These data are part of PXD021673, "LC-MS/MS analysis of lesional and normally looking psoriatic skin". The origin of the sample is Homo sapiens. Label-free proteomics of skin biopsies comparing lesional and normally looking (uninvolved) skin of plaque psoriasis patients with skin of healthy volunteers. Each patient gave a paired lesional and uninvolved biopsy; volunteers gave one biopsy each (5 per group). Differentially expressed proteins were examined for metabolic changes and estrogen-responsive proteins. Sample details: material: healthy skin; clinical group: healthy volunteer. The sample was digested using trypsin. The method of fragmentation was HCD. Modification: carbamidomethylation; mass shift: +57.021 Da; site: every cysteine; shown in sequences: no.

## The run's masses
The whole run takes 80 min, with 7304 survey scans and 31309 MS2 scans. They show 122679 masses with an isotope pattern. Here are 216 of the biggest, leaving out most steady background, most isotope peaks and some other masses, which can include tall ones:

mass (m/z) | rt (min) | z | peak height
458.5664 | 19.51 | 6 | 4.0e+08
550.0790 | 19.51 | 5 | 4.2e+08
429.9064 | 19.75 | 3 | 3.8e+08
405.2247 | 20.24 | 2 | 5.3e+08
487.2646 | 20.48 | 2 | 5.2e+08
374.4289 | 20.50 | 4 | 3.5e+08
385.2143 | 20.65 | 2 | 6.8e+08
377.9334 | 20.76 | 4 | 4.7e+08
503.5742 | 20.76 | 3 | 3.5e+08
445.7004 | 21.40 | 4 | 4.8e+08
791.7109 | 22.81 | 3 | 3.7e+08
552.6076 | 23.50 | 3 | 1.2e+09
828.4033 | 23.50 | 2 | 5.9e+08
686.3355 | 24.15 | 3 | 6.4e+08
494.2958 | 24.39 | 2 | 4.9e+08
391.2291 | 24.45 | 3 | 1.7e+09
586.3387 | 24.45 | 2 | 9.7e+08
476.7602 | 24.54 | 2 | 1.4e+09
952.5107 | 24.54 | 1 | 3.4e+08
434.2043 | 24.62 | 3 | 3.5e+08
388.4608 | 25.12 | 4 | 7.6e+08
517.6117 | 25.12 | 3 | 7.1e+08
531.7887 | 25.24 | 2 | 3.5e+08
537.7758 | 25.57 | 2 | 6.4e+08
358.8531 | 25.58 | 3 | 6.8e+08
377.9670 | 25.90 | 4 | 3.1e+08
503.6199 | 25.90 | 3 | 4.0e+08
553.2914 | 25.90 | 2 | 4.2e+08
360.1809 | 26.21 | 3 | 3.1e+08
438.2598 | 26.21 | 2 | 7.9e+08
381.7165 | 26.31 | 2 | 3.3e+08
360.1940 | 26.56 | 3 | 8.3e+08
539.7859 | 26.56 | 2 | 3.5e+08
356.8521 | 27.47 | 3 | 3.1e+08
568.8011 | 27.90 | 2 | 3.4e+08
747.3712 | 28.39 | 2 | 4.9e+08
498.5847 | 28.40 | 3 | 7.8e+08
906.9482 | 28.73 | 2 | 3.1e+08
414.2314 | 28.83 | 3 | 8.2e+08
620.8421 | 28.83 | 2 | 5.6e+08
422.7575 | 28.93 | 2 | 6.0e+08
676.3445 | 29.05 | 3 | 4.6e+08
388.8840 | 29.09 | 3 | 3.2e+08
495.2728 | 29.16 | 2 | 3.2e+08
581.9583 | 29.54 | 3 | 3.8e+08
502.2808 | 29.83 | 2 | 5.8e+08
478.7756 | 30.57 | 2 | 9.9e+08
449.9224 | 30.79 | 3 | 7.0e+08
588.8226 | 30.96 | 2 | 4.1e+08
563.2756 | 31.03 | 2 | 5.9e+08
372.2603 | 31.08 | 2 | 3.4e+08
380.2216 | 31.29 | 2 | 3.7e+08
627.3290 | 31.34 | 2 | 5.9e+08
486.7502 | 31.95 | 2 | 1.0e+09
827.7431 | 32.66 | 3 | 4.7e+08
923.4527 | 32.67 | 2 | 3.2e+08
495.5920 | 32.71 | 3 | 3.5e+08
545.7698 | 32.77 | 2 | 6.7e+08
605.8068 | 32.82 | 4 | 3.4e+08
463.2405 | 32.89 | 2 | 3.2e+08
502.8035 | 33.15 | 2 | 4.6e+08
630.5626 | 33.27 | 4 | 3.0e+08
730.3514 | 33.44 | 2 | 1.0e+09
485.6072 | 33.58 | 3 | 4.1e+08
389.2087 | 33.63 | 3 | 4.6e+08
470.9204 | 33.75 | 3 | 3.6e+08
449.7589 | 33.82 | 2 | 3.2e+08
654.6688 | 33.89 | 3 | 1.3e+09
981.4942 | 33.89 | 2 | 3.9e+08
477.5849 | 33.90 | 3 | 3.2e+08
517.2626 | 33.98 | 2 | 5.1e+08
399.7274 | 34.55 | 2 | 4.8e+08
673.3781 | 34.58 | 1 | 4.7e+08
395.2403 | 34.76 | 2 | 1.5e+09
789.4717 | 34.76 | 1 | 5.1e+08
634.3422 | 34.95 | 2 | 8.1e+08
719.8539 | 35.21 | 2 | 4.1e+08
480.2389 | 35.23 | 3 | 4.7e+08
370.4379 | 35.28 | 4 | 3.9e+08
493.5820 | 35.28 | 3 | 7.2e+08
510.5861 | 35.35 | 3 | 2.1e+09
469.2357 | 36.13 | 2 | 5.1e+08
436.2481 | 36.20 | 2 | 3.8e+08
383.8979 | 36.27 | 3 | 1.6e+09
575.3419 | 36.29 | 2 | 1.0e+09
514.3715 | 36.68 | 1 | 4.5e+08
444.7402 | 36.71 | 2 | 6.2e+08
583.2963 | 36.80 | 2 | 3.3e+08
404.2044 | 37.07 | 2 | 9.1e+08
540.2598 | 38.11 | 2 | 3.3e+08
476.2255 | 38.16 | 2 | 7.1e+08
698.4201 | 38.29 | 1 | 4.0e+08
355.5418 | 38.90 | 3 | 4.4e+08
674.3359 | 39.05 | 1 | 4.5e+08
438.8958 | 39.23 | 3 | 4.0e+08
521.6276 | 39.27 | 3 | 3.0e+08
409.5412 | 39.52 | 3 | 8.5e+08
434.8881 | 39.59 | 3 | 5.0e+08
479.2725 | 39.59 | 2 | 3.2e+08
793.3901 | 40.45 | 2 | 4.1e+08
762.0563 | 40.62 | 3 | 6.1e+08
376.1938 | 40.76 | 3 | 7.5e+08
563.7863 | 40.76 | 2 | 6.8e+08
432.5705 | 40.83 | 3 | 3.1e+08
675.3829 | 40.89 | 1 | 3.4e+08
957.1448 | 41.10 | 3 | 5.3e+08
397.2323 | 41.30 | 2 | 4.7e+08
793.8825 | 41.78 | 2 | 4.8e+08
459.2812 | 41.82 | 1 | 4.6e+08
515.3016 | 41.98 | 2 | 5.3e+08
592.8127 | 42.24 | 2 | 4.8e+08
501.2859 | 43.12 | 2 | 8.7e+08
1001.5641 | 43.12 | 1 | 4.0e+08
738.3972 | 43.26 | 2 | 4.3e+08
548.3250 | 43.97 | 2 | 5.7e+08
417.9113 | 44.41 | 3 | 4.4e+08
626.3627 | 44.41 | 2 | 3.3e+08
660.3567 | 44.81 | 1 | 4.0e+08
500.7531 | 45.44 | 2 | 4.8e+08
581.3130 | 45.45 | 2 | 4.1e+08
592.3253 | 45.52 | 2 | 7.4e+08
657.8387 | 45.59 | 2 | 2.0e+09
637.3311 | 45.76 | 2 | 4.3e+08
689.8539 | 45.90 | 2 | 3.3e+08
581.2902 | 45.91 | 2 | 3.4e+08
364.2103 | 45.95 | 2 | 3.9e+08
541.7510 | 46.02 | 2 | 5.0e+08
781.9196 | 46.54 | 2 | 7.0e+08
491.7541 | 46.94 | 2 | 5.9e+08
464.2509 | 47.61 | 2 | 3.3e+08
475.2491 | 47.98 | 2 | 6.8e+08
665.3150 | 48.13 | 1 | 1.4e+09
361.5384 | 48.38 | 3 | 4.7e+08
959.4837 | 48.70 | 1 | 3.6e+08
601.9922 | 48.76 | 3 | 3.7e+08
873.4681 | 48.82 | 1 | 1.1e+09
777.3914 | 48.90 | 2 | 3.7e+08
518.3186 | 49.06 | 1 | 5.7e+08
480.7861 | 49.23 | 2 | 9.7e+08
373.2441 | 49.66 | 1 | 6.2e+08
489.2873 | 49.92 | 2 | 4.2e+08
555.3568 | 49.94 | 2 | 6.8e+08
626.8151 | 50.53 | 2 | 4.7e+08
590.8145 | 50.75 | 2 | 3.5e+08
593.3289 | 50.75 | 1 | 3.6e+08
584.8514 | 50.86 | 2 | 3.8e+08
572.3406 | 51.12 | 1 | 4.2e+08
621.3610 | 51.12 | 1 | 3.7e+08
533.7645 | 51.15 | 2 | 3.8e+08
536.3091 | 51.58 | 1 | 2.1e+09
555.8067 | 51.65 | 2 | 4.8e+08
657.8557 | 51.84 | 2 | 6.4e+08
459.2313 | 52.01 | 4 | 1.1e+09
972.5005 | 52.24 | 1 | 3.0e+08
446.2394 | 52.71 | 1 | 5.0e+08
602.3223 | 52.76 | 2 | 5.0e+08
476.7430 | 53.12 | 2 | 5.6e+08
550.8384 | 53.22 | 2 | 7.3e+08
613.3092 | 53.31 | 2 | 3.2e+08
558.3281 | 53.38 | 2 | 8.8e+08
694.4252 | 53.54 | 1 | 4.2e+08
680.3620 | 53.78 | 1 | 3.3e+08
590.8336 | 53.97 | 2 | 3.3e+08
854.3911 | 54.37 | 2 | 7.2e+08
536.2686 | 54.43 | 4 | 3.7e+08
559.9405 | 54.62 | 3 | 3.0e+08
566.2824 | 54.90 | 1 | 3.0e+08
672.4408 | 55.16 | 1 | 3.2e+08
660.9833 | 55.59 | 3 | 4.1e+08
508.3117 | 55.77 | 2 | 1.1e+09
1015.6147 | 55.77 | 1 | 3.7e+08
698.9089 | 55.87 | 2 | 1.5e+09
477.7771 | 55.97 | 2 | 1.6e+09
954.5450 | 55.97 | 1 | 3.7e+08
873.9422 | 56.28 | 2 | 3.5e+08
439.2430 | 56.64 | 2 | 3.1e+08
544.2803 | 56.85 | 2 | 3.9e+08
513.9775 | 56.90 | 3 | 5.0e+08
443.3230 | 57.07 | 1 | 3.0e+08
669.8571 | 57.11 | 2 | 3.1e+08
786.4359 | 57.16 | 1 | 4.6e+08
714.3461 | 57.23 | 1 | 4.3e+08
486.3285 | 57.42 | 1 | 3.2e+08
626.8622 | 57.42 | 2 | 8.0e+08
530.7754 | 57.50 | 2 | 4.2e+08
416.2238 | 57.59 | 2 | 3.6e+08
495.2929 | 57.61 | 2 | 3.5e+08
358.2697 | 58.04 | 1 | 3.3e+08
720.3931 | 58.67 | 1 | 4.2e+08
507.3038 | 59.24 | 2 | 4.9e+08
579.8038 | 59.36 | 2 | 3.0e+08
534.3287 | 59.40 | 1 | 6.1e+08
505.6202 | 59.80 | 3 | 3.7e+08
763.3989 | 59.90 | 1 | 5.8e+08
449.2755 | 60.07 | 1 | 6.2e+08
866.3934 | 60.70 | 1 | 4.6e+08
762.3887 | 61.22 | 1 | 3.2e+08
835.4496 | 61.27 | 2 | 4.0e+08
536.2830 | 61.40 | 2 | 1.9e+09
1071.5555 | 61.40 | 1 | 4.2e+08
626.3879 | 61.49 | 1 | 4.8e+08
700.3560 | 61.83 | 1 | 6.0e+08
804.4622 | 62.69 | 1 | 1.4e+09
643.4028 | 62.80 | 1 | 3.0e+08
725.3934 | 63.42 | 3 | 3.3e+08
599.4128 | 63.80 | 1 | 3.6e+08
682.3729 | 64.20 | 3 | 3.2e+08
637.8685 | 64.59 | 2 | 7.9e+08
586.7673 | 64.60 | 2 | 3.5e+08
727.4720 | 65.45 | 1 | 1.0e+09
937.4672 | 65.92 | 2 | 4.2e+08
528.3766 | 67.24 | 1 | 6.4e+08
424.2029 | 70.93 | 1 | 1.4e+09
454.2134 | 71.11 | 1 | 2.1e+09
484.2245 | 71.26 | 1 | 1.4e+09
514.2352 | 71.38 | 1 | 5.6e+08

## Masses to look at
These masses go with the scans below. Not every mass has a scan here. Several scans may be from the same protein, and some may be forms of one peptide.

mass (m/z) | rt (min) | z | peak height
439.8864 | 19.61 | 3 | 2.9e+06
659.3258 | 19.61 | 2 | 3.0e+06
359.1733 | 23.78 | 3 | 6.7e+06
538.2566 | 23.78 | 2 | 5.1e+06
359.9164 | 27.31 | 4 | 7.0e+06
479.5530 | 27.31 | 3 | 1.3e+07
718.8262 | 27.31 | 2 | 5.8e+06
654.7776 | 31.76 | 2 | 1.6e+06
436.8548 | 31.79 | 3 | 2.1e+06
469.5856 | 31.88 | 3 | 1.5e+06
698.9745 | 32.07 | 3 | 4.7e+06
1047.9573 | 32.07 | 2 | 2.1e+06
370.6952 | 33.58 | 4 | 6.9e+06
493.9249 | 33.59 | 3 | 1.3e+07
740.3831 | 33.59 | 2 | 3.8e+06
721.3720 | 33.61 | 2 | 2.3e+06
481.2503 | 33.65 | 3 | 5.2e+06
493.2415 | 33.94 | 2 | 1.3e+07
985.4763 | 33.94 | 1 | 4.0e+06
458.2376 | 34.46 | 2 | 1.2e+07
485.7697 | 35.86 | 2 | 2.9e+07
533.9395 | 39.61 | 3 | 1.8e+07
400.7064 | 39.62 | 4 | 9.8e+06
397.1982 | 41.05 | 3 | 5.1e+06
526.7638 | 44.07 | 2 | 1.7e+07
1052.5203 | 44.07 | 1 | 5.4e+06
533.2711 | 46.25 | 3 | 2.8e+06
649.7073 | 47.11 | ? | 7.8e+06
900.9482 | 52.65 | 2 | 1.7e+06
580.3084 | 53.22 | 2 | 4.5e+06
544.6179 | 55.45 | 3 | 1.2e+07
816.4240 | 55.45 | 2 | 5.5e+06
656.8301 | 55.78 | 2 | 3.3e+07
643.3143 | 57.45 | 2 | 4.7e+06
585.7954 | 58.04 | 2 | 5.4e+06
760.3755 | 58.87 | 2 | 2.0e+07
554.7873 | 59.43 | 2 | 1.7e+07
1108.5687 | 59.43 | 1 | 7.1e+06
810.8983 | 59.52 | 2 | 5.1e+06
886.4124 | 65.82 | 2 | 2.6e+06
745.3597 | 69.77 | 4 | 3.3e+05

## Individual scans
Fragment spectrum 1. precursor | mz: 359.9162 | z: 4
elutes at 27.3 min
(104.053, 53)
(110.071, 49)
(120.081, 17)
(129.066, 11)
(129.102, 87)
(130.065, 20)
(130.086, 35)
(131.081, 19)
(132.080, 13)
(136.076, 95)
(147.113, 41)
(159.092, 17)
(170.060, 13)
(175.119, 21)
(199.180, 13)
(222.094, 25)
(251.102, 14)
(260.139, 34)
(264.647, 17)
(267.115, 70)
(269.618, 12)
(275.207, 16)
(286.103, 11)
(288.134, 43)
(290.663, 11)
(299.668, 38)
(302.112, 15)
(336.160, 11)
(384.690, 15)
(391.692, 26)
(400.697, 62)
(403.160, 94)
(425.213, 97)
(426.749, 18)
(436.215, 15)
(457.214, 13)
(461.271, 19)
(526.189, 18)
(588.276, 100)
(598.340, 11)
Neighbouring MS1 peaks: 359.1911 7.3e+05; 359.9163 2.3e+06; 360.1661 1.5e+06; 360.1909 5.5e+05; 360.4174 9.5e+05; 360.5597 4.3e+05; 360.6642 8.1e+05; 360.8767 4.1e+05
Top hit: TWDYASDHGEKK (firm, 99%)
Fragment assignments: 147.113 y1, 275.207 y2, 461.271 y4, 299.668 y5++, 400.697 y7++, 436.215 y8++, 288.134 b2, 403.160 b3, 129.102 y1-H2O, 130.086 y1-NH3, 290.663 y5-H2O++, 391.692 y7-H2O++, 260.139 a2, 302.112 int(WD), 110.071 immonium H, 136.076 immonium Y, 159.092 immonium W

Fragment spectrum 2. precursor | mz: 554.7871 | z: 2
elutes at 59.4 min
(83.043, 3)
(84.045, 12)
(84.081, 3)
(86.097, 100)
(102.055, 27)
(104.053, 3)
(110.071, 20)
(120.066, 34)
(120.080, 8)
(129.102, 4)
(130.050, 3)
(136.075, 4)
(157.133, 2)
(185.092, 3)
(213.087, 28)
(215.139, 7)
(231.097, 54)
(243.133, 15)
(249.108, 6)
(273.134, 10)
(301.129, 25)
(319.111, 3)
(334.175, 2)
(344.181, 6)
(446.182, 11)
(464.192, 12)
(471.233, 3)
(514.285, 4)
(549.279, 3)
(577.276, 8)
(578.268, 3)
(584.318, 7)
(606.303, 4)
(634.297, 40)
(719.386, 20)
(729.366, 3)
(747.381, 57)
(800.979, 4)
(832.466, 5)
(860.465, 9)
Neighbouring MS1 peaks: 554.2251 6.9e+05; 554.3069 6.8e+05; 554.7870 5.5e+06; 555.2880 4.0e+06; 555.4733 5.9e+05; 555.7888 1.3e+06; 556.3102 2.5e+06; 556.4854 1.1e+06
Top hit: HYYIGIIET (firm, 99%)
Fragment assignments: 120.066 y1, 249.108 y2, 301.129 b2, 464.192 b3, 577.276 b4, 634.297 b5, 747.381 b6, 860.465 b7, 102.055 y1-H2O, 231.097 y2-H2O, 344.181 y3-H2O, 514.285 y5-H2O, 446.182 b3-H2O, 729.366 b6-H2O, 273.134 a2, 549.279 a4, 606.303 a5, 719.386 a6, 832.466 a7, 215.139 int(IE-CO), 243.133 int(IE), 334.175 int(YIG), 84.045 immonium E-H2O, 86.097 immonium L/I, 110.071 immonium H, 136.075 immonium Y

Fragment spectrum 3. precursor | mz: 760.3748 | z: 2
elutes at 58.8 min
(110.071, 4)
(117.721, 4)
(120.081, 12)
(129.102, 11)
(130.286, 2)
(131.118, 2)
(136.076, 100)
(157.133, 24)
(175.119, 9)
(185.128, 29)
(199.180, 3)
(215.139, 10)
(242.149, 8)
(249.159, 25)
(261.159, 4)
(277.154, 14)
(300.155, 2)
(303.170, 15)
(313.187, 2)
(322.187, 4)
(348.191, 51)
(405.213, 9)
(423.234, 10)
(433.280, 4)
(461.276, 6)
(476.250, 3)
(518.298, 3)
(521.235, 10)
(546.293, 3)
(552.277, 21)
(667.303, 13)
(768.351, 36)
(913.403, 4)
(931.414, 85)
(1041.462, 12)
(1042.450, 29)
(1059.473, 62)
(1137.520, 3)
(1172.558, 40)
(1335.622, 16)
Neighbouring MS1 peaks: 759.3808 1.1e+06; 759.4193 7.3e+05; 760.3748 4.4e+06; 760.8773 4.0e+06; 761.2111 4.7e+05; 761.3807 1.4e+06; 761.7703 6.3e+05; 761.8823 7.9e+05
Top hit: ALYLQYTDETFR (firm, 99%)
Fragment assignments: 175.119 y1, 322.187 y2, 423.234 y3, 552.277 y4, 667.303 y5, 768.351 y6, 931.414 y7, 1059.473 y8, 1172.558 y9, 1335.622 y10, 185.128 b2, 348.191 b3, 461.276 b4, 913.403 y7-H2O, 1041.462 y8-H2O, 1042.450 y8-NH3, 521.235 y8-H2O++, 157.133 a2, 433.280 a4, 242.149 int(LQ), 249.159 int(LY-CO), 277.154 int(LY), 405.213 int(YLQ), 518.298 int(LYLQ), 120.081 immonium F, 136.076 immonium Y

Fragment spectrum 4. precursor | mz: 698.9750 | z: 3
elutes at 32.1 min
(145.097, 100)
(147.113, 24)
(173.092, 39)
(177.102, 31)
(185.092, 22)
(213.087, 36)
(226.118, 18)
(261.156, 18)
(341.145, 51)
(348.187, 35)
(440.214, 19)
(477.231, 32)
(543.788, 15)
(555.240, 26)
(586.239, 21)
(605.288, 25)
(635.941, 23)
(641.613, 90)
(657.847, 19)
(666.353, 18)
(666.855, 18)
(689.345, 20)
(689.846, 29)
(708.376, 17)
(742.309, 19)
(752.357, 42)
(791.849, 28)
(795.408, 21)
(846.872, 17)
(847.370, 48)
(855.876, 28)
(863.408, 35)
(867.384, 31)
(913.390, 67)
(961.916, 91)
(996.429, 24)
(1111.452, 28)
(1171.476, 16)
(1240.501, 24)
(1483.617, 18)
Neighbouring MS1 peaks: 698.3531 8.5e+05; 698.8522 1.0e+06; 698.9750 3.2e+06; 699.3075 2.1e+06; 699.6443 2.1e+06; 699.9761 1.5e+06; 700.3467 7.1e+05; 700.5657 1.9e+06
Top hit: TAPDQVDKEDEDFQESNK (firm, 99%)
Fragment assignments: 147.113 y1, 261.156 y2, 348.187 y3, 477.231 y4, 605.288 y5, 752.357 y6, 867.384 y7, 996.429 y8, 1111.452 y9, 1240.501 y10, 1483.617 y12, 742.309 y12++, 791.849 y13++, 855.876 y14++, 913.390 y15++, 961.916 y16++, 641.613 y16+++, 173.092 b2, 846.872 y14-H2O++, 847.370 y14-NH3++, 145.097 a2, 185.092 int(PD-CO), 213.087 int(PD), 341.145 int(PDQ), 440.214 int(PDQV), 555.240 int(PDQVD)

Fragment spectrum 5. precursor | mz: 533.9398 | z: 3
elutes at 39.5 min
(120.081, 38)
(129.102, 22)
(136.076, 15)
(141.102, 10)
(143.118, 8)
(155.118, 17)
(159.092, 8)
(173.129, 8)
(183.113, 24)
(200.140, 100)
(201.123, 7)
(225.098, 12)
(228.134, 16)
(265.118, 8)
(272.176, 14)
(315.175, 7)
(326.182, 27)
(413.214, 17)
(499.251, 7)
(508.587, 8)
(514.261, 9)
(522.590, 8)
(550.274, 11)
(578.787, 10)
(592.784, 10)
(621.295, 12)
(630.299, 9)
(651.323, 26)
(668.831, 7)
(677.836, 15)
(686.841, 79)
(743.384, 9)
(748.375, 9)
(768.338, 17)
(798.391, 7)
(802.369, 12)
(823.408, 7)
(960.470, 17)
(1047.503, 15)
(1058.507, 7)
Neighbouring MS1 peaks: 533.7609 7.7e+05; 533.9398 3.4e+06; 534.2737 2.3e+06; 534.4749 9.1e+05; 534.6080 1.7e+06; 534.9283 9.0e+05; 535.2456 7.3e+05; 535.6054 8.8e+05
Top hit: NLASRPYTFHSHGI (firm, 99%)
Fragment assignments: 326.182 y3, 413.214 y4, 550.274 y5, 798.391 y7, 1058.507 y9, 651.323 y11++, 686.841 y12++, 743.384 y13++, 228.134 b2, 677.836 y12-H2O++, 200.140 a2, 225.098 int(HS), 265.118 int(YT), 315.175 int(ASR), 120.081 immonium F, 136.076 immonium Y

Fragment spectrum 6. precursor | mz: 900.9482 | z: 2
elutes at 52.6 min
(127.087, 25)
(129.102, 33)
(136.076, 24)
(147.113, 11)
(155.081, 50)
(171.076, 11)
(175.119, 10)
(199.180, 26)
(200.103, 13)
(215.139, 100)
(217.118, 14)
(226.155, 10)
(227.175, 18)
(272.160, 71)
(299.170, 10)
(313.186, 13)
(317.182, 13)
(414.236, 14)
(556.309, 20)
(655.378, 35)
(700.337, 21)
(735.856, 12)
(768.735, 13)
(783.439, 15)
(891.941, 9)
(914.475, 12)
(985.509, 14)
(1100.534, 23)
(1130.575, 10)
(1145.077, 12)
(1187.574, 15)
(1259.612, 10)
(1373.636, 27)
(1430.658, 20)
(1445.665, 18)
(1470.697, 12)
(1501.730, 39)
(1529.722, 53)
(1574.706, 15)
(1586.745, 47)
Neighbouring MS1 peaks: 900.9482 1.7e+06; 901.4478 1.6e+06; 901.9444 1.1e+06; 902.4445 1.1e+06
Top hit: KENALVQMADGNQAQLA (firm, 99%)
Fragment assignments: 556.309 b5, 655.378 b6, 783.439 b7, 914.475 b8, 985.509 b9, 1100.534 b10, 700.337 b13++, 1470.697 b14, 735.856 b14++, 313.186 y3-H2O, 891.941 p-H2O++

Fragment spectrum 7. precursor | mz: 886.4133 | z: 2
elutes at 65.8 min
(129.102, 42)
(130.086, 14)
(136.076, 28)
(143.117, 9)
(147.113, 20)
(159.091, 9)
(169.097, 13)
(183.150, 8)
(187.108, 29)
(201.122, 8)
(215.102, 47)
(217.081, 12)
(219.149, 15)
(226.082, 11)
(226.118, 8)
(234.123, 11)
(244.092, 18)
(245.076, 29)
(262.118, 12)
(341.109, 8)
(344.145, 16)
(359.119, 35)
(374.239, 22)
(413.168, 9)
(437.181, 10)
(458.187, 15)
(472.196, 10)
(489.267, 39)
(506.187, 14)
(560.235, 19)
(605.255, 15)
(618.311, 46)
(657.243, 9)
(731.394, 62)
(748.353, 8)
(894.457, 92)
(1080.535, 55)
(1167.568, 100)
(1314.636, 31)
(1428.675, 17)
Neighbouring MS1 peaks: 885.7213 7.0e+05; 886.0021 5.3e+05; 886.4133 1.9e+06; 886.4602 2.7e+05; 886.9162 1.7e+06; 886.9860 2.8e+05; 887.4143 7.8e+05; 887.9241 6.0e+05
Top hit: VDENFSWYLEDNIK (firm, 99%)
Fragment assignments: 147.113 y1, 374.239 y3, 489.267 y4, 618.311 y5, 731.394 y6, 894.457 y7, 1080.535 y8, 1167.568 y9, 1314.636 y10, 1428.675 y11, 215.102 b2, 344.145 b3, 458.187 b4, 605.255 b5, 129.102 y1-H2O, 130.086 y1-NH3, 187.108 a2, 217.081 int(DE-CO), 226.082 int(EN-H2O), 234.123 int(NF-CO), 244.092 int(EN), 245.076 int(DE), 262.118 int(NF), 341.109 int(DEN-H2O), 359.119 int(DEN), 437.181 int(SWY), 506.187 int(DENF), 136.076 immonium Y, 159.091 immonium W

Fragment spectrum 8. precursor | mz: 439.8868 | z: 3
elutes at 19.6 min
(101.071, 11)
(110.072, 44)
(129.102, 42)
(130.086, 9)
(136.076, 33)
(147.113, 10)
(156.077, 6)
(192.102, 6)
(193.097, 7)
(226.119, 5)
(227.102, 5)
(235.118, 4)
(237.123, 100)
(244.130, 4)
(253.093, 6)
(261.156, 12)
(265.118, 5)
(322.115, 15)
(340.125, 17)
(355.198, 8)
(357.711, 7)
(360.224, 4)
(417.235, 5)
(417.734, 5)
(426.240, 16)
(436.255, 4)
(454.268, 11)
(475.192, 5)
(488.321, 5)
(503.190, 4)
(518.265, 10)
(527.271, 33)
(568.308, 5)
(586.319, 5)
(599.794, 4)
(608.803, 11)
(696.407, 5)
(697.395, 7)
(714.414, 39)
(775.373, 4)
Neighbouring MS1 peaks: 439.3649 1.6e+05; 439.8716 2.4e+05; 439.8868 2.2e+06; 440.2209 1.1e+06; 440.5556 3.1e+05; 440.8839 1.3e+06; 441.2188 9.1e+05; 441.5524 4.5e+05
Top hit: TYSDHPEKVNK (firm, 99%)
Fragment assignments: 147.113 y1, 261.156 y2, 360.224 y3, 488.321 y4, 714.414 y6, 357.711 y6++, 426.240 y7++, 527.271 y9++, 608.803 y10++, 265.118 b2, 129.102 y1-H2O, 130.086 y1-NH3, 244.130 y2-NH3, 696.407 y6-H2O, 697.395 y6-NH3, 417.235 y7-H2O++, 518.265 y9-H2O++, 599.794 y10-H2O++, 237.123 a2, 227.102 int(PE), 235.118 int(HP), 253.093 int(DH), 322.115 int(SDH-H2O), 340.125 int(SDH), 355.198 int(PEK), 454.268 int(PEKV), 503.190 int(YSDH), 568.308 int(PEKVN), 110.072 immonium H, 136.076 immonium Y, 417.734 y7-H2O++ iso1

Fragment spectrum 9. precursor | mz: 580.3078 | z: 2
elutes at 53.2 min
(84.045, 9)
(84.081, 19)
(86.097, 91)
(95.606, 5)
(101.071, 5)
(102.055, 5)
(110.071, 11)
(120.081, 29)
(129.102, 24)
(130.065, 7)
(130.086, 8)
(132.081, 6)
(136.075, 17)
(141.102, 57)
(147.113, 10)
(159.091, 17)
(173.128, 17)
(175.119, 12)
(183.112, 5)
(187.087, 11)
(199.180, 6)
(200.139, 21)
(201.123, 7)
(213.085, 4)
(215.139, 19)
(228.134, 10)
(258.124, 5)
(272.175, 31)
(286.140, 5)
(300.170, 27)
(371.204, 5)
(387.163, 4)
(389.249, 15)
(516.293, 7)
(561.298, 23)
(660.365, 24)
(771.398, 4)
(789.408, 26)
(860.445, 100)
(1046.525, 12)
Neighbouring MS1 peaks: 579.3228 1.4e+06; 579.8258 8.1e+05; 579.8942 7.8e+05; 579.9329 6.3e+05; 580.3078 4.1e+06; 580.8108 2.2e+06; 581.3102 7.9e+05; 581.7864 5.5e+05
Top hit: IWAEVGDTIR (firm, 99%)
Fragment assignments: 175.119 y1, 389.249 y3, 561.298 y5, 660.365 y6, 789.408 y7, 860.445 y8, 1046.525 y9, 300.170 b2, 371.204 b3, 771.398 y7-H2O, 272.175 a2, 215.139 int(TI), 258.124 int(WA), 286.140 int(EVG), 387.163 int(WAE), 84.045 immonium E-H2O, 86.097 immonium L/I, 102.055 immonium E, 159.091 immonium W

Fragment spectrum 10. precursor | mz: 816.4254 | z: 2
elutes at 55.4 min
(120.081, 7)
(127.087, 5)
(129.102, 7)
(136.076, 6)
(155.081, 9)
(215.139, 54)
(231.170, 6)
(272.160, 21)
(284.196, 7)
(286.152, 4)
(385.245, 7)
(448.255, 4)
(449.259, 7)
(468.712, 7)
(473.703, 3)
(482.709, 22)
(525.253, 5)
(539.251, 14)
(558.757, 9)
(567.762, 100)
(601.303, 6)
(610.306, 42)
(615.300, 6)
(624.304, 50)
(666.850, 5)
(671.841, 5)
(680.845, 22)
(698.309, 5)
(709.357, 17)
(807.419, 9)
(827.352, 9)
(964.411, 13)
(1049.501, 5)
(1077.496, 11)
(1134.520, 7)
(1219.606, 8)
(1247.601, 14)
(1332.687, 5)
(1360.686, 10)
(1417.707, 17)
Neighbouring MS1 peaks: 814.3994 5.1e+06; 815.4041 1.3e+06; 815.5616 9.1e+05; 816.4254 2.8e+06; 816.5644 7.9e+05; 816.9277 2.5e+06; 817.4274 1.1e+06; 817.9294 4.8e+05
Top hit: ERGPEEEHLGILGPV (firm, 99%)
Fragment assignments: 215.139 y2, 272.160 y3, 385.245 y4, 286.152 b2, 698.309 b6, 827.352 b7, 964.411 b8, 482.709 b8++, 1077.496 b9, 539.251 b9++, 1134.520 b10, 567.762 b10++, 1247.601 b11, 624.304 b11++, 1360.686 b12, 680.845 b12++, 1417.707 b13, 709.357 b13++, 473.703 b8-H2O++, 558.757 b10-H2O++, 615.300 b11-H2O++, 671.841 b12-H2O++, 1049.501 a9, 1219.606 a11, 1332.687 a12, 807.419 p-H2O++, 127.087 int(GP-CO), 155.081 int(GP), 284.196 int(LGI)

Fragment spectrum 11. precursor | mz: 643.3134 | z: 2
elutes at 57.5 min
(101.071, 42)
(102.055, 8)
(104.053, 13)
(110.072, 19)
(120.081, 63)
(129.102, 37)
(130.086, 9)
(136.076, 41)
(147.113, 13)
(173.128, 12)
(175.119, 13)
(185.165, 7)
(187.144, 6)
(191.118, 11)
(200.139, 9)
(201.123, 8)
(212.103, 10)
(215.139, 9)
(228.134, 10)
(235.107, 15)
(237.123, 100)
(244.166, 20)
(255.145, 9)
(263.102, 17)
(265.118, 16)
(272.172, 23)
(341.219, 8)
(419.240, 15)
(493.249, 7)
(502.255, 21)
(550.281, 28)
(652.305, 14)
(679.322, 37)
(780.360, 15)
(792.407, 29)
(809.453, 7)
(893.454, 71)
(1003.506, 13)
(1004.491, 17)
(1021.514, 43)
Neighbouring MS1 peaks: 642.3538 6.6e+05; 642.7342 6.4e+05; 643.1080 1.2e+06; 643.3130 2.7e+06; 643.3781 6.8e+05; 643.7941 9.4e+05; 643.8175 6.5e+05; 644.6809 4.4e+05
Top hit: TYQTLEMFPR (firm, 99%)
Fragment assignments: 175.119 y1, 272.172 y2, 419.240 y3, 550.281 y4, 679.322 y5, 792.407 y6, 893.454 y7, 1021.514 y8, 265.118 b2, 255.145 y2-NH3, 1003.506 y8-H2O, 1004.491 y8-NH3, 502.255 y8-H2O++, 237.123 a2, 187.144 int(TL-CO), 215.139 int(TL), 101.071 immonium Q, 102.055 immonium E, 104.053 immonium M, 120.081 immonium F, 136.076 immonium Y

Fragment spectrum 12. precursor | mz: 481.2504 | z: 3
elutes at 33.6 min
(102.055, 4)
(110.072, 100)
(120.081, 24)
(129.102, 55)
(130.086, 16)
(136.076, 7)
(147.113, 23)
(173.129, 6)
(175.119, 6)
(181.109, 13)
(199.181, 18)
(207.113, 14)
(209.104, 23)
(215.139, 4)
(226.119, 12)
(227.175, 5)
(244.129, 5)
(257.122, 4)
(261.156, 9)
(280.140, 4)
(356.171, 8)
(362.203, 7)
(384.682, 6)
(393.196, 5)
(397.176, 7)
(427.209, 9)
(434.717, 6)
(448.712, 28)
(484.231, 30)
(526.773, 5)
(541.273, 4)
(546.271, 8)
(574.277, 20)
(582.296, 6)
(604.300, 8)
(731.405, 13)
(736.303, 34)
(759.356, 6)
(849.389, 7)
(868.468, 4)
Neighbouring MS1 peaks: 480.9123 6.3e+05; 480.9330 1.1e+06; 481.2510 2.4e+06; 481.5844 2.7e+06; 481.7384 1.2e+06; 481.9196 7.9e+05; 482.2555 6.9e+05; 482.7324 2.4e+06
Top hit: HAAFFHGQALTNK (firm, 99%)
Fragment assignments: 147.113 y1, 261.156 y2, 362.203 y3, 731.405 y7, 868.468 y8, 209.104 b2, 280.140 b3, 427.209 b4, 574.277 b5, 356.171 b6++, 384.682 b7++, 448.712 b8++, 484.231 b9++, 129.102 y1-H2O, 130.086 y1-NH3, 244.129 y2-NH3, 582.296 b11-H2O++, 181.109 a2, 215.139 int(LT), 257.122 int(GQA), 110.072 immonium H, 120.081 immonium F

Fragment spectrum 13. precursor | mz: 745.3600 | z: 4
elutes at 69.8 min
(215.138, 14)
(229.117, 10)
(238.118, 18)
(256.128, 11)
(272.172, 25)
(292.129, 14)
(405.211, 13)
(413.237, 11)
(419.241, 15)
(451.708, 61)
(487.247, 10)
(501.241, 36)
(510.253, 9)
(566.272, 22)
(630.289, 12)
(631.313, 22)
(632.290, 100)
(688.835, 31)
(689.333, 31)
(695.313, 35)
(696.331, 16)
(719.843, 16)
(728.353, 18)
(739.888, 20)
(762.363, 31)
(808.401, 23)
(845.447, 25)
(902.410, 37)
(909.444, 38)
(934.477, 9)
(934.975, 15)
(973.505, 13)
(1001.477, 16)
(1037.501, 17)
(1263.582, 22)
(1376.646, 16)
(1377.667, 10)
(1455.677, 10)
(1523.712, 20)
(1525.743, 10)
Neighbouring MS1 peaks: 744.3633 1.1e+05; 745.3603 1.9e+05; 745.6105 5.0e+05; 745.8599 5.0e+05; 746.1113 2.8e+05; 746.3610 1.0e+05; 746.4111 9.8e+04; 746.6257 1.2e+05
Top hit: HRGVYSSDVFDIFPGTYQTLEM[+15.9949]FPR (firm, 99%)
Fragment assignments: 272.172 y2, 419.241 y3, 566.272 y4, 695.313 y5, 808.401 y6, 909.444 y7, 1037.501 y8, 1455.677 y12, 728.353 y12++, 902.410 b8, 451.708 b8++, 1001.477 b9, 501.241 b9++, 1263.582 b11, 632.290 b11++, 1376.646 b12, 688.835 b12++, 1523.712 b13, 762.363 b13++, 631.313 y5-CH4SO, 845.447 y7-CH4SO, 973.505 y8-CH4SO, 510.253 y8-H2O++, 719.843 y12-NH3++, 215.138 int(TL), 229.117 int(DI), 238.118 int(PGT-H2O), 256.128 int(PGT), 292.129 int(YQ), 689.333 b12++ iso1

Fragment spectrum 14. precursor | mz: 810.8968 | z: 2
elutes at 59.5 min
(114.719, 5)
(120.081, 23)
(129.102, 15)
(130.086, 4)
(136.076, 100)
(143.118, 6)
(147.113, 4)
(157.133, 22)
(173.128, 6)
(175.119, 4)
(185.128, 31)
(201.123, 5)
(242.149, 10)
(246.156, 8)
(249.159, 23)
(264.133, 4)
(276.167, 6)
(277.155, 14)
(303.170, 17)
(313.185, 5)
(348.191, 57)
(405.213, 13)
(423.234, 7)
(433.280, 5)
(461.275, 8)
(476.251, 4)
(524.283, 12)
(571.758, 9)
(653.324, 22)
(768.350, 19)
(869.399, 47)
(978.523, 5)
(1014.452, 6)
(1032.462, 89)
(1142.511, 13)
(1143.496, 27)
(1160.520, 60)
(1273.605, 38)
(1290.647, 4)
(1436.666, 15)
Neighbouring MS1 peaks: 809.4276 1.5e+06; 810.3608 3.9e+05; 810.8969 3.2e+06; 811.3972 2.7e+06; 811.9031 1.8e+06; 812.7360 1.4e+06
Relative to scan 3, this peptide measures about 101.04 Da heavier. The peaks in common include that scan's b2, b3 and b4. Moved by the same mass: scan 3's y1 to 276.167 (y2 here), y2 to 423.234 (y3 here), y3 to 524.283 (y4 here), y4 to 653.324 (y5 here), y5 to 768.350 (y6 here).
Top hit: ALYLQYTDETFRT (firm, 99%)
Fragment assignments: 276.167 y2, 423.234 y3, 524.283 y4, 653.324 y5, 768.350 y6, 869.399 y7, 1032.462 y8, 1160.520 y9, 1273.605 y10, 1436.666 y11, 185.128 b2, 348.191 b3, 461.275 b4, 1014.452 y8-H2O, 1142.511 y9-H2O, 1143.496 y9-NH3, 571.758 y9-H2O++, 157.133 a2, 433.280 a4, 242.149 int(LQ), 249.159 int(LY-CO), 277.155 int(LY), 405.213 int(YLQ), 120.081 immonium F, 136.076 immonium Y

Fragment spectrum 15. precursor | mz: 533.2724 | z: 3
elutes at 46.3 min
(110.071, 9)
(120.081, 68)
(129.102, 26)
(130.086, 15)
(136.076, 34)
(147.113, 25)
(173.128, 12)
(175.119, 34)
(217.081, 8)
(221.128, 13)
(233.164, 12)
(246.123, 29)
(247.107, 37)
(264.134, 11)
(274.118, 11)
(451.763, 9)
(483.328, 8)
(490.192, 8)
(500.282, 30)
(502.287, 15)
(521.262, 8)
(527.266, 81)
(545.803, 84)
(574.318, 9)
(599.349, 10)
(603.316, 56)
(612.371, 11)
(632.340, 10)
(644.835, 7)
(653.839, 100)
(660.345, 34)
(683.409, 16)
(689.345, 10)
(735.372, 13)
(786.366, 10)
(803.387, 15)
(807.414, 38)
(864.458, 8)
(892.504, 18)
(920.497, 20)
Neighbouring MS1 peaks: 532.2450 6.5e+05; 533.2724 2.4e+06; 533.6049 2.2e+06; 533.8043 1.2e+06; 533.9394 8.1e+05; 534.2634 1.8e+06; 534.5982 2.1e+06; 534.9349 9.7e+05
Top hit: QYTDSTFRVPVER (firm, 99%)
Fragment assignments: 175.119 y1, 500.282 y4, 599.349 y5, 451.763 y7++, 502.287 y8++, 545.803 y9++, 603.316 y10++, 653.839 y11++, 735.372 y12++, 644.835 y11-H2O++, 274.118 b2-H2O, 490.192 b4-H2O, 264.134 a2, 527.266 p-H2O+++, 217.081 int(TD), 120.081 immonium F, 136.076 immonium Y

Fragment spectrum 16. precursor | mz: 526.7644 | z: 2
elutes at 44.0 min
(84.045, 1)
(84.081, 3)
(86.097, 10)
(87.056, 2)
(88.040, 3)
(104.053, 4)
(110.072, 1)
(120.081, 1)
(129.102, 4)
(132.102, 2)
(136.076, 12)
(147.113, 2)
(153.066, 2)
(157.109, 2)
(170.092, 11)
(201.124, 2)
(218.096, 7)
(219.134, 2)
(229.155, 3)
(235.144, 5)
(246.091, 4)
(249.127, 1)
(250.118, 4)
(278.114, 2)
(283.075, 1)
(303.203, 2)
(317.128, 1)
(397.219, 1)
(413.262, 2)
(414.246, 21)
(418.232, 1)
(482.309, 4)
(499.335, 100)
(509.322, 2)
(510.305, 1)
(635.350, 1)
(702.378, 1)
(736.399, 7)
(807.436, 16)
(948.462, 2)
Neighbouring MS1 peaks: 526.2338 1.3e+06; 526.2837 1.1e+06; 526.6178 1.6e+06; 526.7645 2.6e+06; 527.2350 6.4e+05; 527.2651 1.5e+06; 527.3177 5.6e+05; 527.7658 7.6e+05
Top hit: NMATRPYSI (firm, 99%)
Fragment assignments: 132.102 y1, 219.134 y2, 635.350 y5, 736.399 y6, 807.436 y7, 246.091 b2, 317.128 b3, 201.124 y2-H2O, 87.056 a1, 218.096 a2, 86.097 immonium L/I, 104.053 immonium M, 136.076 immonium Y

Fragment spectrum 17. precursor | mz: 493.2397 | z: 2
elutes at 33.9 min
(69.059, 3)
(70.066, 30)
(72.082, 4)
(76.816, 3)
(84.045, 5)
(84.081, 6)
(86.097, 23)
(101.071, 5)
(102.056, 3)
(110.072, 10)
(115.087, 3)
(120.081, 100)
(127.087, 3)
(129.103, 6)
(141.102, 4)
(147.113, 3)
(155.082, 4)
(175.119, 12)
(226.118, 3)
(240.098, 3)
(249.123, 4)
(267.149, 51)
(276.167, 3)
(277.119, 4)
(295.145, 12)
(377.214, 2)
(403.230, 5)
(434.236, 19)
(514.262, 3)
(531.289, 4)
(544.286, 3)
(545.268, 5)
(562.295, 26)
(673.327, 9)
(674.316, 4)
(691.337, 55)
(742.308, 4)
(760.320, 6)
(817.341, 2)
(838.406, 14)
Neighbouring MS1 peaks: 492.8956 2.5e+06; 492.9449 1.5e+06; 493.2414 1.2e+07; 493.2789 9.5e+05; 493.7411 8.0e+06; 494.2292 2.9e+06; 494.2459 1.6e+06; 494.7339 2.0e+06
Top hit: FFEQGTTR (firm, 99%)
Fragment assignments: 175.119 y1, 276.167 y2, 377.214 y3, 434.236 y4, 562.295 y5, 691.337 y6, 838.406 y7, 295.145 b2, 544.286 y5-H2O, 545.268 y5-NH3, 673.327 y6-H2O, 674.316 y6-NH3, 267.149 a2, 249.123 int(FE-CO), 277.119 int(FE), 84.045 immonium E-H2O, 101.071 immonium Q, 102.056 immonium E, 120.081 immonium F

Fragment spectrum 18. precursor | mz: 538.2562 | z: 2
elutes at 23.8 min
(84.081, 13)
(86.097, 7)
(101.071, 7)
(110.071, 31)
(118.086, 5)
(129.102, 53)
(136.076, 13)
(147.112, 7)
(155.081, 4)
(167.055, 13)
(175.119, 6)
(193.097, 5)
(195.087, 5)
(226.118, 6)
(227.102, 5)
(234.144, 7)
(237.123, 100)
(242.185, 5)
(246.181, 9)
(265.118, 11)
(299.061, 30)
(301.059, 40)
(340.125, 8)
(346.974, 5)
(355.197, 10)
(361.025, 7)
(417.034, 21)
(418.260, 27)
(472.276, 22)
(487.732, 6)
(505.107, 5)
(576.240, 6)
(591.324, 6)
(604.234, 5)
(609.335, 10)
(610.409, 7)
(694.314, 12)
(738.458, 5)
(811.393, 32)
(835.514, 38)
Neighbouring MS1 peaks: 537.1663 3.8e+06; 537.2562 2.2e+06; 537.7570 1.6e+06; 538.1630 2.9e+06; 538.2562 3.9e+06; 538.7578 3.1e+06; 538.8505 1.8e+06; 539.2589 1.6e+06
Relative to scan 8, this peptide measures about 242.14 Da lighter. Shared peaks include scan 8's b2. Shifted by that mass, divided by the ion's charge: that scan's y3 to 118.086 (y1 here), y4 to 246.181 (y2 here), y6 to 472.276 (y4 here), y10++ to 487.732 (y8++ here).
Top hit: TYSDHPEKV (firm, 99%)
Fragment assignments: 118.086 y1, 246.181 y2, 472.276 y4, 609.335 y5, 811.393 y7, 487.732 y8++, 265.118 b2, 604.234 b5, 591.324 y5-H2O, 237.123 a2, 576.240 a5, 227.102 int(PE), 340.125 int(SDH), 355.197 int(PEK), 84.081 immonium K-NH3, 110.071 immonium H, 136.076 immonium Y

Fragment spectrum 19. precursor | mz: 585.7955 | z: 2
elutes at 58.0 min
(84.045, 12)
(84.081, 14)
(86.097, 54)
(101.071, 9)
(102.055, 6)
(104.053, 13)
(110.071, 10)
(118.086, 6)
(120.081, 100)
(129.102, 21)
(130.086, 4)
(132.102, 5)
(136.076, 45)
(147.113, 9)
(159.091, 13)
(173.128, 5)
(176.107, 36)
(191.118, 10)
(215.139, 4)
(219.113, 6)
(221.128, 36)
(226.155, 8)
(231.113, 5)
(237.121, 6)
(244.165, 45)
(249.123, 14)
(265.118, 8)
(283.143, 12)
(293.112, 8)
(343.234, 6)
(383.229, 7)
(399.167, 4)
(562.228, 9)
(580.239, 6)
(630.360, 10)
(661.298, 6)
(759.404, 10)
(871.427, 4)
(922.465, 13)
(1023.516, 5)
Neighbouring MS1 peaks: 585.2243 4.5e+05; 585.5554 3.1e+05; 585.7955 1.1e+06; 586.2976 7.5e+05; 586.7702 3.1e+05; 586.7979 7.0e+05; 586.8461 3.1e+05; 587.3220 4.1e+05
Top hit: FTYEWTVPK (firm, 99%)
Fragment assignments: 147.113 y1, 244.165 y2, 343.234 y3, 630.360 y5, 759.404 y6, 922.465 y7, 1023.516 y8, 249.123 b2, 129.102 y1-H2O, 130.086 y1-NH3, 226.155 y2-H2O, 231.113 b2-H2O, 221.128 a2, 237.121 int(TY-CO), 265.118 int(TY), 293.112 int(YE), 580.239 int(TYEW), 84.045 immonium E-H2O, 84.081 immonium K-NH3, 102.055 immonium E, 120.081 immonium F, 136.076 immonium Y, 159.091 immonium W

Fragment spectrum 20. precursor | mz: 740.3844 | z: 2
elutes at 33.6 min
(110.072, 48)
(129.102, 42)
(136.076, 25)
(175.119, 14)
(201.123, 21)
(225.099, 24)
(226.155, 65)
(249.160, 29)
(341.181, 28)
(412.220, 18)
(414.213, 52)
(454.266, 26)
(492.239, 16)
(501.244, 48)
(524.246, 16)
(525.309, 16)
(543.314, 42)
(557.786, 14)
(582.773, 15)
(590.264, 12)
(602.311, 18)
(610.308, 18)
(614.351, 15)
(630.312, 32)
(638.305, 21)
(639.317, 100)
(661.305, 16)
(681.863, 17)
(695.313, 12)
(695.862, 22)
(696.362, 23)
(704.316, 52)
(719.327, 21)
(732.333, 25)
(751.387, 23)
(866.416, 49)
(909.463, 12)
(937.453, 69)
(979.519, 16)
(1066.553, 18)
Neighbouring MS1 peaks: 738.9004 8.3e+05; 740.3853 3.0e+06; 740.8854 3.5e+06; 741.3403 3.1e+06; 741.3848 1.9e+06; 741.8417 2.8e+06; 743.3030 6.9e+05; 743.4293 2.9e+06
Top hit: IYHSHIDAPKDIA (firm, 99%)
Fragment assignments: 543.314 y5, 614.351 y6, 979.519 y9, 1066.553 y10, 602.311 y11++, 414.213 b3, 501.244 b4, 638.305 b5, 751.387 b6, 866.416 b7, 937.453 b8, 639.317 b11++, 695.862 b12++, 525.309 y5-H2O, 630.312 b11-H2O++, 249.160 a2, 610.308 a5, 909.463 a8, 225.099 int(HS), 226.155 int(PK), 341.181 int(PKD), 412.220 int(DAPK), 454.266 int(PKDI), 110.072 immonium H, 136.076 immonium Y, 696.362 b12++ iso1

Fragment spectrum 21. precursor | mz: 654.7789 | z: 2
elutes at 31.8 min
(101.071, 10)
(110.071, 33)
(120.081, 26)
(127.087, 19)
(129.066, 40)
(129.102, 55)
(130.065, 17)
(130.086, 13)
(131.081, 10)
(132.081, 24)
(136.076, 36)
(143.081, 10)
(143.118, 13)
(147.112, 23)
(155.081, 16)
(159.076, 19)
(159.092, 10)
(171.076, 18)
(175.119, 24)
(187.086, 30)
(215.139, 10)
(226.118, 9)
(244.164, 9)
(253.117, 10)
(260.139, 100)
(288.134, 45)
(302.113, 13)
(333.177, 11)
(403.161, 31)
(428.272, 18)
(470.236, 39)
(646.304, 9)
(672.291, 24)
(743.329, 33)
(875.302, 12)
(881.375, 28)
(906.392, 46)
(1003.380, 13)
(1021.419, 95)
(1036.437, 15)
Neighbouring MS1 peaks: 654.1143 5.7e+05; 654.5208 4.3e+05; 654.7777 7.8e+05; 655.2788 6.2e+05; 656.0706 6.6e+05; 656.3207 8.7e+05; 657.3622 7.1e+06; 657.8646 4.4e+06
Against scan 1, this peptide measures about 128.09 Da lighter. Shared peaks include that scan's b2, b3 and y1. Moved by the same mass: scan 1's y4 to 333.177 (y3 here).
Top hit: TWDYASDHGEK (firm, 99%)
Fragment assignments: 147.112 y1, 333.177 y3, 470.236 y4, 672.291 y6, 743.329 y7, 906.392 y8, 1021.419 y9, 288.134 b2, 403.161 b3, 129.102 y1-H2O, 130.086 y1-NH3, 260.139 a2, 131.081 int(AS-CO), 159.076 int(AS), 302.113 int(WD), 110.071 immonium H, 136.076 immonium Y, 159.092 immonium W

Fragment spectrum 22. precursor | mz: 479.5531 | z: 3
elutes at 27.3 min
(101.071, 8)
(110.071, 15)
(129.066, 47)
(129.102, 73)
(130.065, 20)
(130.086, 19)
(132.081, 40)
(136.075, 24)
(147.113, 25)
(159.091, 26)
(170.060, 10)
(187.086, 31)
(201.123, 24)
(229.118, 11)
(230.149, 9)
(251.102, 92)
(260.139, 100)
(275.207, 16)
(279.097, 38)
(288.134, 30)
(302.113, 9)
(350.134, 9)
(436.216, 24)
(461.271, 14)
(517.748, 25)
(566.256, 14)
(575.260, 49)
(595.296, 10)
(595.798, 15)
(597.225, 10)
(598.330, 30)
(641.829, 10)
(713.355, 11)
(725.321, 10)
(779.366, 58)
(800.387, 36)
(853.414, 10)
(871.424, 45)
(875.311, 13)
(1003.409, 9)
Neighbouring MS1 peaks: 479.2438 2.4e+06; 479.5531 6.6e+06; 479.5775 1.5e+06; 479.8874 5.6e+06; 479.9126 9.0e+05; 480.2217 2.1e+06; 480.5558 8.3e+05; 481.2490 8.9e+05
The same neutral mass as scan 1, in a different charge state and at about the same time. The peaks in common include that scan's b2, y1, y2, y4 and y8++.
Top hit: TWDYASDHGEKK (firm, 99%)
Fragment assignments: 147.113 y1, 275.207 y2, 461.271 y4, 598.330 y5, 713.355 y6, 800.387 y7, 871.424 y8, 436.216 y8++, 517.748 y9++, 575.260 y10++, 288.134 b2, 129.102 y1-H2O, 130.086 y1-NH3, 853.414 y8-H2O, 566.256 y10-H2O++, 260.139 a2, 251.102 int(DY-CO), 279.097 int(DY), 302.113 int(WD), 350.134 int(DYA), 110.071 immonium H, 136.075 immonium Y, 159.091 immonium W

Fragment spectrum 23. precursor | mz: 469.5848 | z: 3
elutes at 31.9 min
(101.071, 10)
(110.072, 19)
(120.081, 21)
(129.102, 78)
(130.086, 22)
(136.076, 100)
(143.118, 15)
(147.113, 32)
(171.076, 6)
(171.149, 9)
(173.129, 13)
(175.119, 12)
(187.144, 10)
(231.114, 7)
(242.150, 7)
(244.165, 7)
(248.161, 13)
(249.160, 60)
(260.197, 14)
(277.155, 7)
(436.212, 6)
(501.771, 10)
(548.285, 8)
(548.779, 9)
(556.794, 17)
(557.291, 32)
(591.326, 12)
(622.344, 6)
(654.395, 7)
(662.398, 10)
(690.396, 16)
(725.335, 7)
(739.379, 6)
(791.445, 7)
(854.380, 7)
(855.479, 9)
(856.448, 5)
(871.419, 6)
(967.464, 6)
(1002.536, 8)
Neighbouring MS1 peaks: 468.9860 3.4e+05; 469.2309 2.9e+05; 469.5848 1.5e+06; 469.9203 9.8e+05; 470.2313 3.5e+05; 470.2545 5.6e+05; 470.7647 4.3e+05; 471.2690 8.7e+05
Top hit: YIQFSNHKELK (firm, 99%)
Fragment assignments: 147.113 y1, 260.197 y2, 654.395 y5, 1002.536 y8, 501.771 y8++, 622.344 y10++, 277.155 b2, 129.102 y1-H2O, 130.086 y1-NH3, 556.794 y9-H2O++, 557.291 y9-NH3++, 249.160 a2, 242.150 int(IQ), 101.071 immonium Q, 110.072 immonium H, 120.081 immonium F, 136.076 immonium Y

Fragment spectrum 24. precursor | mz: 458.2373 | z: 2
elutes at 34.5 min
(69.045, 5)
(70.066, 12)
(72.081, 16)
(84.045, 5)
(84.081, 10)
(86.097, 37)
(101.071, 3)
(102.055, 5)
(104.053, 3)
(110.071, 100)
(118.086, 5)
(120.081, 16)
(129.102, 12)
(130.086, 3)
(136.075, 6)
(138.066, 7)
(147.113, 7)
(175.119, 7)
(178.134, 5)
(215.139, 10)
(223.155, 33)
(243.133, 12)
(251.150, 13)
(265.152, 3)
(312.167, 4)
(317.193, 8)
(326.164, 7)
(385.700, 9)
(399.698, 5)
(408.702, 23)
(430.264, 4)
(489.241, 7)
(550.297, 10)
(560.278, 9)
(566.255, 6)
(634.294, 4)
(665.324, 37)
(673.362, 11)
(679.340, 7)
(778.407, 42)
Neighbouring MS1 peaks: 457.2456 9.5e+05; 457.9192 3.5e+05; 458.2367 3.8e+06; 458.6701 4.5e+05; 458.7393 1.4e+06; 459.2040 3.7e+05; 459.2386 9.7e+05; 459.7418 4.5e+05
Top hit: HIDREFV (firm, 98%)
Fragment assignments: 118.086 y1, 265.152 y2, 550.297 y4, 665.324 y5, 778.407 y6, 251.150 b2, 326.164 b5++, 399.698 b6++, 634.294 b5-NH3, 223.155 a2, 72.081 immonium V, 84.045 immonium E-H2O, 86.097 immonium L/I, 102.055 immonium E, 110.071 immonium H, 120.081 immonium F

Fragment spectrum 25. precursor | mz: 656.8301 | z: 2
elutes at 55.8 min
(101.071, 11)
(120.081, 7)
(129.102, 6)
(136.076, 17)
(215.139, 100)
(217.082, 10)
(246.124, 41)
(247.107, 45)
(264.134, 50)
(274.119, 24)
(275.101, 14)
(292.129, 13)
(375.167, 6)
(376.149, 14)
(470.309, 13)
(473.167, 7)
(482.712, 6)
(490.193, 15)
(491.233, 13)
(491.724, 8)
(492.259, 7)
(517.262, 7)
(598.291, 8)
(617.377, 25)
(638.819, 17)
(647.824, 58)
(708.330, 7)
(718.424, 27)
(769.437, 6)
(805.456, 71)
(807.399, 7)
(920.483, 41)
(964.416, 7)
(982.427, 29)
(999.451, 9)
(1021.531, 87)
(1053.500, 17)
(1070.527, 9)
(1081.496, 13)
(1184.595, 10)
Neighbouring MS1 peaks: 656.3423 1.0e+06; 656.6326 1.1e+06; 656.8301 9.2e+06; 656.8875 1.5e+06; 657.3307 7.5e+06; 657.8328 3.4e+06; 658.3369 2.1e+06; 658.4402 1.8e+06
Top hit: QYTDSTFRVPV (firm, 99%)
Fragment assignments: 215.139 y2, 470.309 y4, 617.377 y5, 718.424 y6, 805.456 y7, 920.483 y8, 1021.531 y9, 1184.595 y10, 292.129 b2, 999.451 b8, 598.291 b10++, 274.119 b2-H2O, 275.101 b2-NH3, 375.167 b3-H2O, 376.149 b3-NH3, 490.193 b4-H2O, 982.427 b8-NH3, 1081.496 b9-NH3, 101.071 a1, 264.134 a2, 647.824 p-H2O++, 217.082 int(TD), 492.259 int(STFR), 120.081 immonium F, 136.076 immonium Y

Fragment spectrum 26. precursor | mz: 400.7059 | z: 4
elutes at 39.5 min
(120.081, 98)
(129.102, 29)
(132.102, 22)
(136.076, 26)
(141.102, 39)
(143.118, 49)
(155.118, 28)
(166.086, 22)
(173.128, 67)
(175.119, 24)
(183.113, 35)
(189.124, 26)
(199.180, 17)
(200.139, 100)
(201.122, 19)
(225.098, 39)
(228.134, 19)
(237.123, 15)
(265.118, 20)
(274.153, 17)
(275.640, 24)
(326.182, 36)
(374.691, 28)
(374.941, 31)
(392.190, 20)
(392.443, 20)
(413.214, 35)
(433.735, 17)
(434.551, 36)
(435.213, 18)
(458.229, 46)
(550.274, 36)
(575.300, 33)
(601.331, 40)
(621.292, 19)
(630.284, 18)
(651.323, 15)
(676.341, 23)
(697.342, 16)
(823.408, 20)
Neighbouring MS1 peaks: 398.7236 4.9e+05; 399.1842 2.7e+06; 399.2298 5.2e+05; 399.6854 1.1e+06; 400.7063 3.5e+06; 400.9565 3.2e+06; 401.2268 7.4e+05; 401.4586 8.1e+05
The same neutral mass as scan 5, in a different charge state and at about the same time. Shared peaks include that scan's b2, y3, y4, y5 and y11++.
Top hit: NLASRPYTFHSHGI (firm, 99%)
Fragment assignments: 132.102 y1, 189.124 y2, 326.182 y3, 413.214 y4, 550.274 y5, 275.640 y5++, 697.342 y6, 651.323 y11++, 434.551 y11+++, 458.229 y12+++, 228.134 b2, 200.139 a2, 225.098 int(HS), 237.123 int(YT-CO), 265.118 int(YT), 120.081 immonium F, 136.076 immonium Y

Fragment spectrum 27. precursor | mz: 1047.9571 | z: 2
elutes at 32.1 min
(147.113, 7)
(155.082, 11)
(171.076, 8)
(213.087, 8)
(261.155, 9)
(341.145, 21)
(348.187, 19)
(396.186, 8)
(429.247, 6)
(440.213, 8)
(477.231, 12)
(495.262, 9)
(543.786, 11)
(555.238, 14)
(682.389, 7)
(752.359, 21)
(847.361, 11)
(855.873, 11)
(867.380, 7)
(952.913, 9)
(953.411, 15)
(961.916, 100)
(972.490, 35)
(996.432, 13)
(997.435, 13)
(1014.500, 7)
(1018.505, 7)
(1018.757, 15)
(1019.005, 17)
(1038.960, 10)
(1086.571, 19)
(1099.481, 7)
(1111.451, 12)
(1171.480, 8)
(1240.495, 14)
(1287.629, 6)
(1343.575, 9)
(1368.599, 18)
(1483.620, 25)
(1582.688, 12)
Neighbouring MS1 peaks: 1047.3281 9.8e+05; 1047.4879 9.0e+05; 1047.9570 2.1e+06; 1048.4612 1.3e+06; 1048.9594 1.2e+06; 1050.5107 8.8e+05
The same neutral mass as scan 4, at another charge and at about the same time. Shared peaks include that scan's y6, y7, y8, y9, y10, y12, y14++ and y16++.
Top hit: TAPDQVDKEDEDFQESNK (firm, 99%)
Fragment assignments: 147.113 y1, 261.155 y2, 348.187 y3, 477.231 y4, 752.359 y6, 867.380 y7, 996.432 y8, 1111.451 y9, 1240.495 y10, 1368.599 y11, 1483.620 y12, 1582.688 y13, 855.873 y14++, 961.916 y16++, 997.435 y17++, 1099.481 b10, 1343.575 b12, 847.361 y14-NH3++, 952.913 y16-H2O++, 953.411 y16-NH3++, 155.082 b2-H2O, 1038.960 p-H2O++, 213.087 int(PD), 341.145 int(PDQ), 440.213 int(PDQV), 555.238 int(PDQVD)

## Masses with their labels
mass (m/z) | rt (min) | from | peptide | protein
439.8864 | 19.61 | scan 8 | TYSDHPEKVNK | CP
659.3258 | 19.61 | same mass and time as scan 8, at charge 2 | TYSDHPEKVNK | CP
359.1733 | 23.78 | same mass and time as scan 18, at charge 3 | TYSDHPEKV | CP
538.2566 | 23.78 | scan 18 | TYSDHPEKV | CP
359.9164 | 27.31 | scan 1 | TWDYASDHGEKK | CP
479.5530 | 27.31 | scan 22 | TWDYASDHGEKK | CP
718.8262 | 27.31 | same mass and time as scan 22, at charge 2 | TWDYASDHGEKK | CP
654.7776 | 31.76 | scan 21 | TWDYASDHGEK | CP
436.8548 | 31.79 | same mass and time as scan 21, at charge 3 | TWDYASDHGEK | CP
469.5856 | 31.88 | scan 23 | YIQFSNHKELK | PTBP1
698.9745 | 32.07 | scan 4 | TAPDQVDKEDEDFQESNK | CP
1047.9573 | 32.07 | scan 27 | TAPDQVDKEDEDFQESNK | CP
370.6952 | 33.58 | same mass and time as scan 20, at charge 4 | IYHSHIDAPKDIA | CP
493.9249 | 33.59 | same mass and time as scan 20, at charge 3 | IYHSHIDAPKDIA | CP
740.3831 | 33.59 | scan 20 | IYHSHIDAPKDIA | CP
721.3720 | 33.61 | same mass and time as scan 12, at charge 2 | HAAFFHGQALTNK | CP
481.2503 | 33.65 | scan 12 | HAAFFHGQALTNK | CP
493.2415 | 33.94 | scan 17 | FFEQGTTR | CP
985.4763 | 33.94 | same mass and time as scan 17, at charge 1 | FFEQGTTR | CP
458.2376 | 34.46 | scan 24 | HIDREFV | CP
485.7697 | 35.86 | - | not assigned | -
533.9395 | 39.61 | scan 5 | NLASRPYTFHSHGI | CP
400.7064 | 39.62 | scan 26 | NLASRPYTFHSHGI | CP
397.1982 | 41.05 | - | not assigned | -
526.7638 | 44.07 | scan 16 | NMATRPYSI | CP
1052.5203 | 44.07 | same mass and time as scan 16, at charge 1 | NMATRPYSI | CP
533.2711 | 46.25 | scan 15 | QYTDSTFRVPVER | CP
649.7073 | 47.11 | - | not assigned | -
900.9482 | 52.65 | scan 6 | KENALVQMADGNQAQLA | PTBP1
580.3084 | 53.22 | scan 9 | IWAEVGDTIR | CP
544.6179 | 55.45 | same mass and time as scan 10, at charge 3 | ERGPEEEHLGILGPV | CP
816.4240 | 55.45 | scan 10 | ERGPEEEHLGILGPV | CP
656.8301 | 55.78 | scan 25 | QYTDSTFRVPV | CP
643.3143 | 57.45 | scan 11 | TYQTLEMFPR | CP
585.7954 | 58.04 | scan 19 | FTYEWTVPK | CP
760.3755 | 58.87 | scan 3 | ALYLQYTDETFR | CP
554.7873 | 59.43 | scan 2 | HYYIGIIET | CP
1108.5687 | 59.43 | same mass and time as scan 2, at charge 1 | HYYIGIIET | CP
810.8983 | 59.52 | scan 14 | ALYLQYTDETFRT | CP
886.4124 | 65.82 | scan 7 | VDENFSWYLEDNIK | CP
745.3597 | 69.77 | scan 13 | HRGVYSSDVFDIFPGTYQTLEM[+15.9949]FPR | CP

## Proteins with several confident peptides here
- Scans 1, 2, 3, 4, 5, 7, 8, 9, 10, 11, 12, 13, 14, 15, 16, 17, 18, 19, 20, 21, 22, 24, 25, 26 and 27: 22 peptides of Ceruloplasmin (CP, P00450). These scans cover residues 23-43, 70-82, 111-124, 178-190, 212-218, 224-237, 295-307, 408-415, 438-462, 515-523, 602-619, 786-798, 826-834, 937-947 and 1007-1031 of its 1065 residues.
- Scans 6 and 23: 2 peptides of Polypyrimidine tract-binding protein 1 (PTBP1, P26599). These scans cover residues 127-137 and 400-416 of its 557 residues.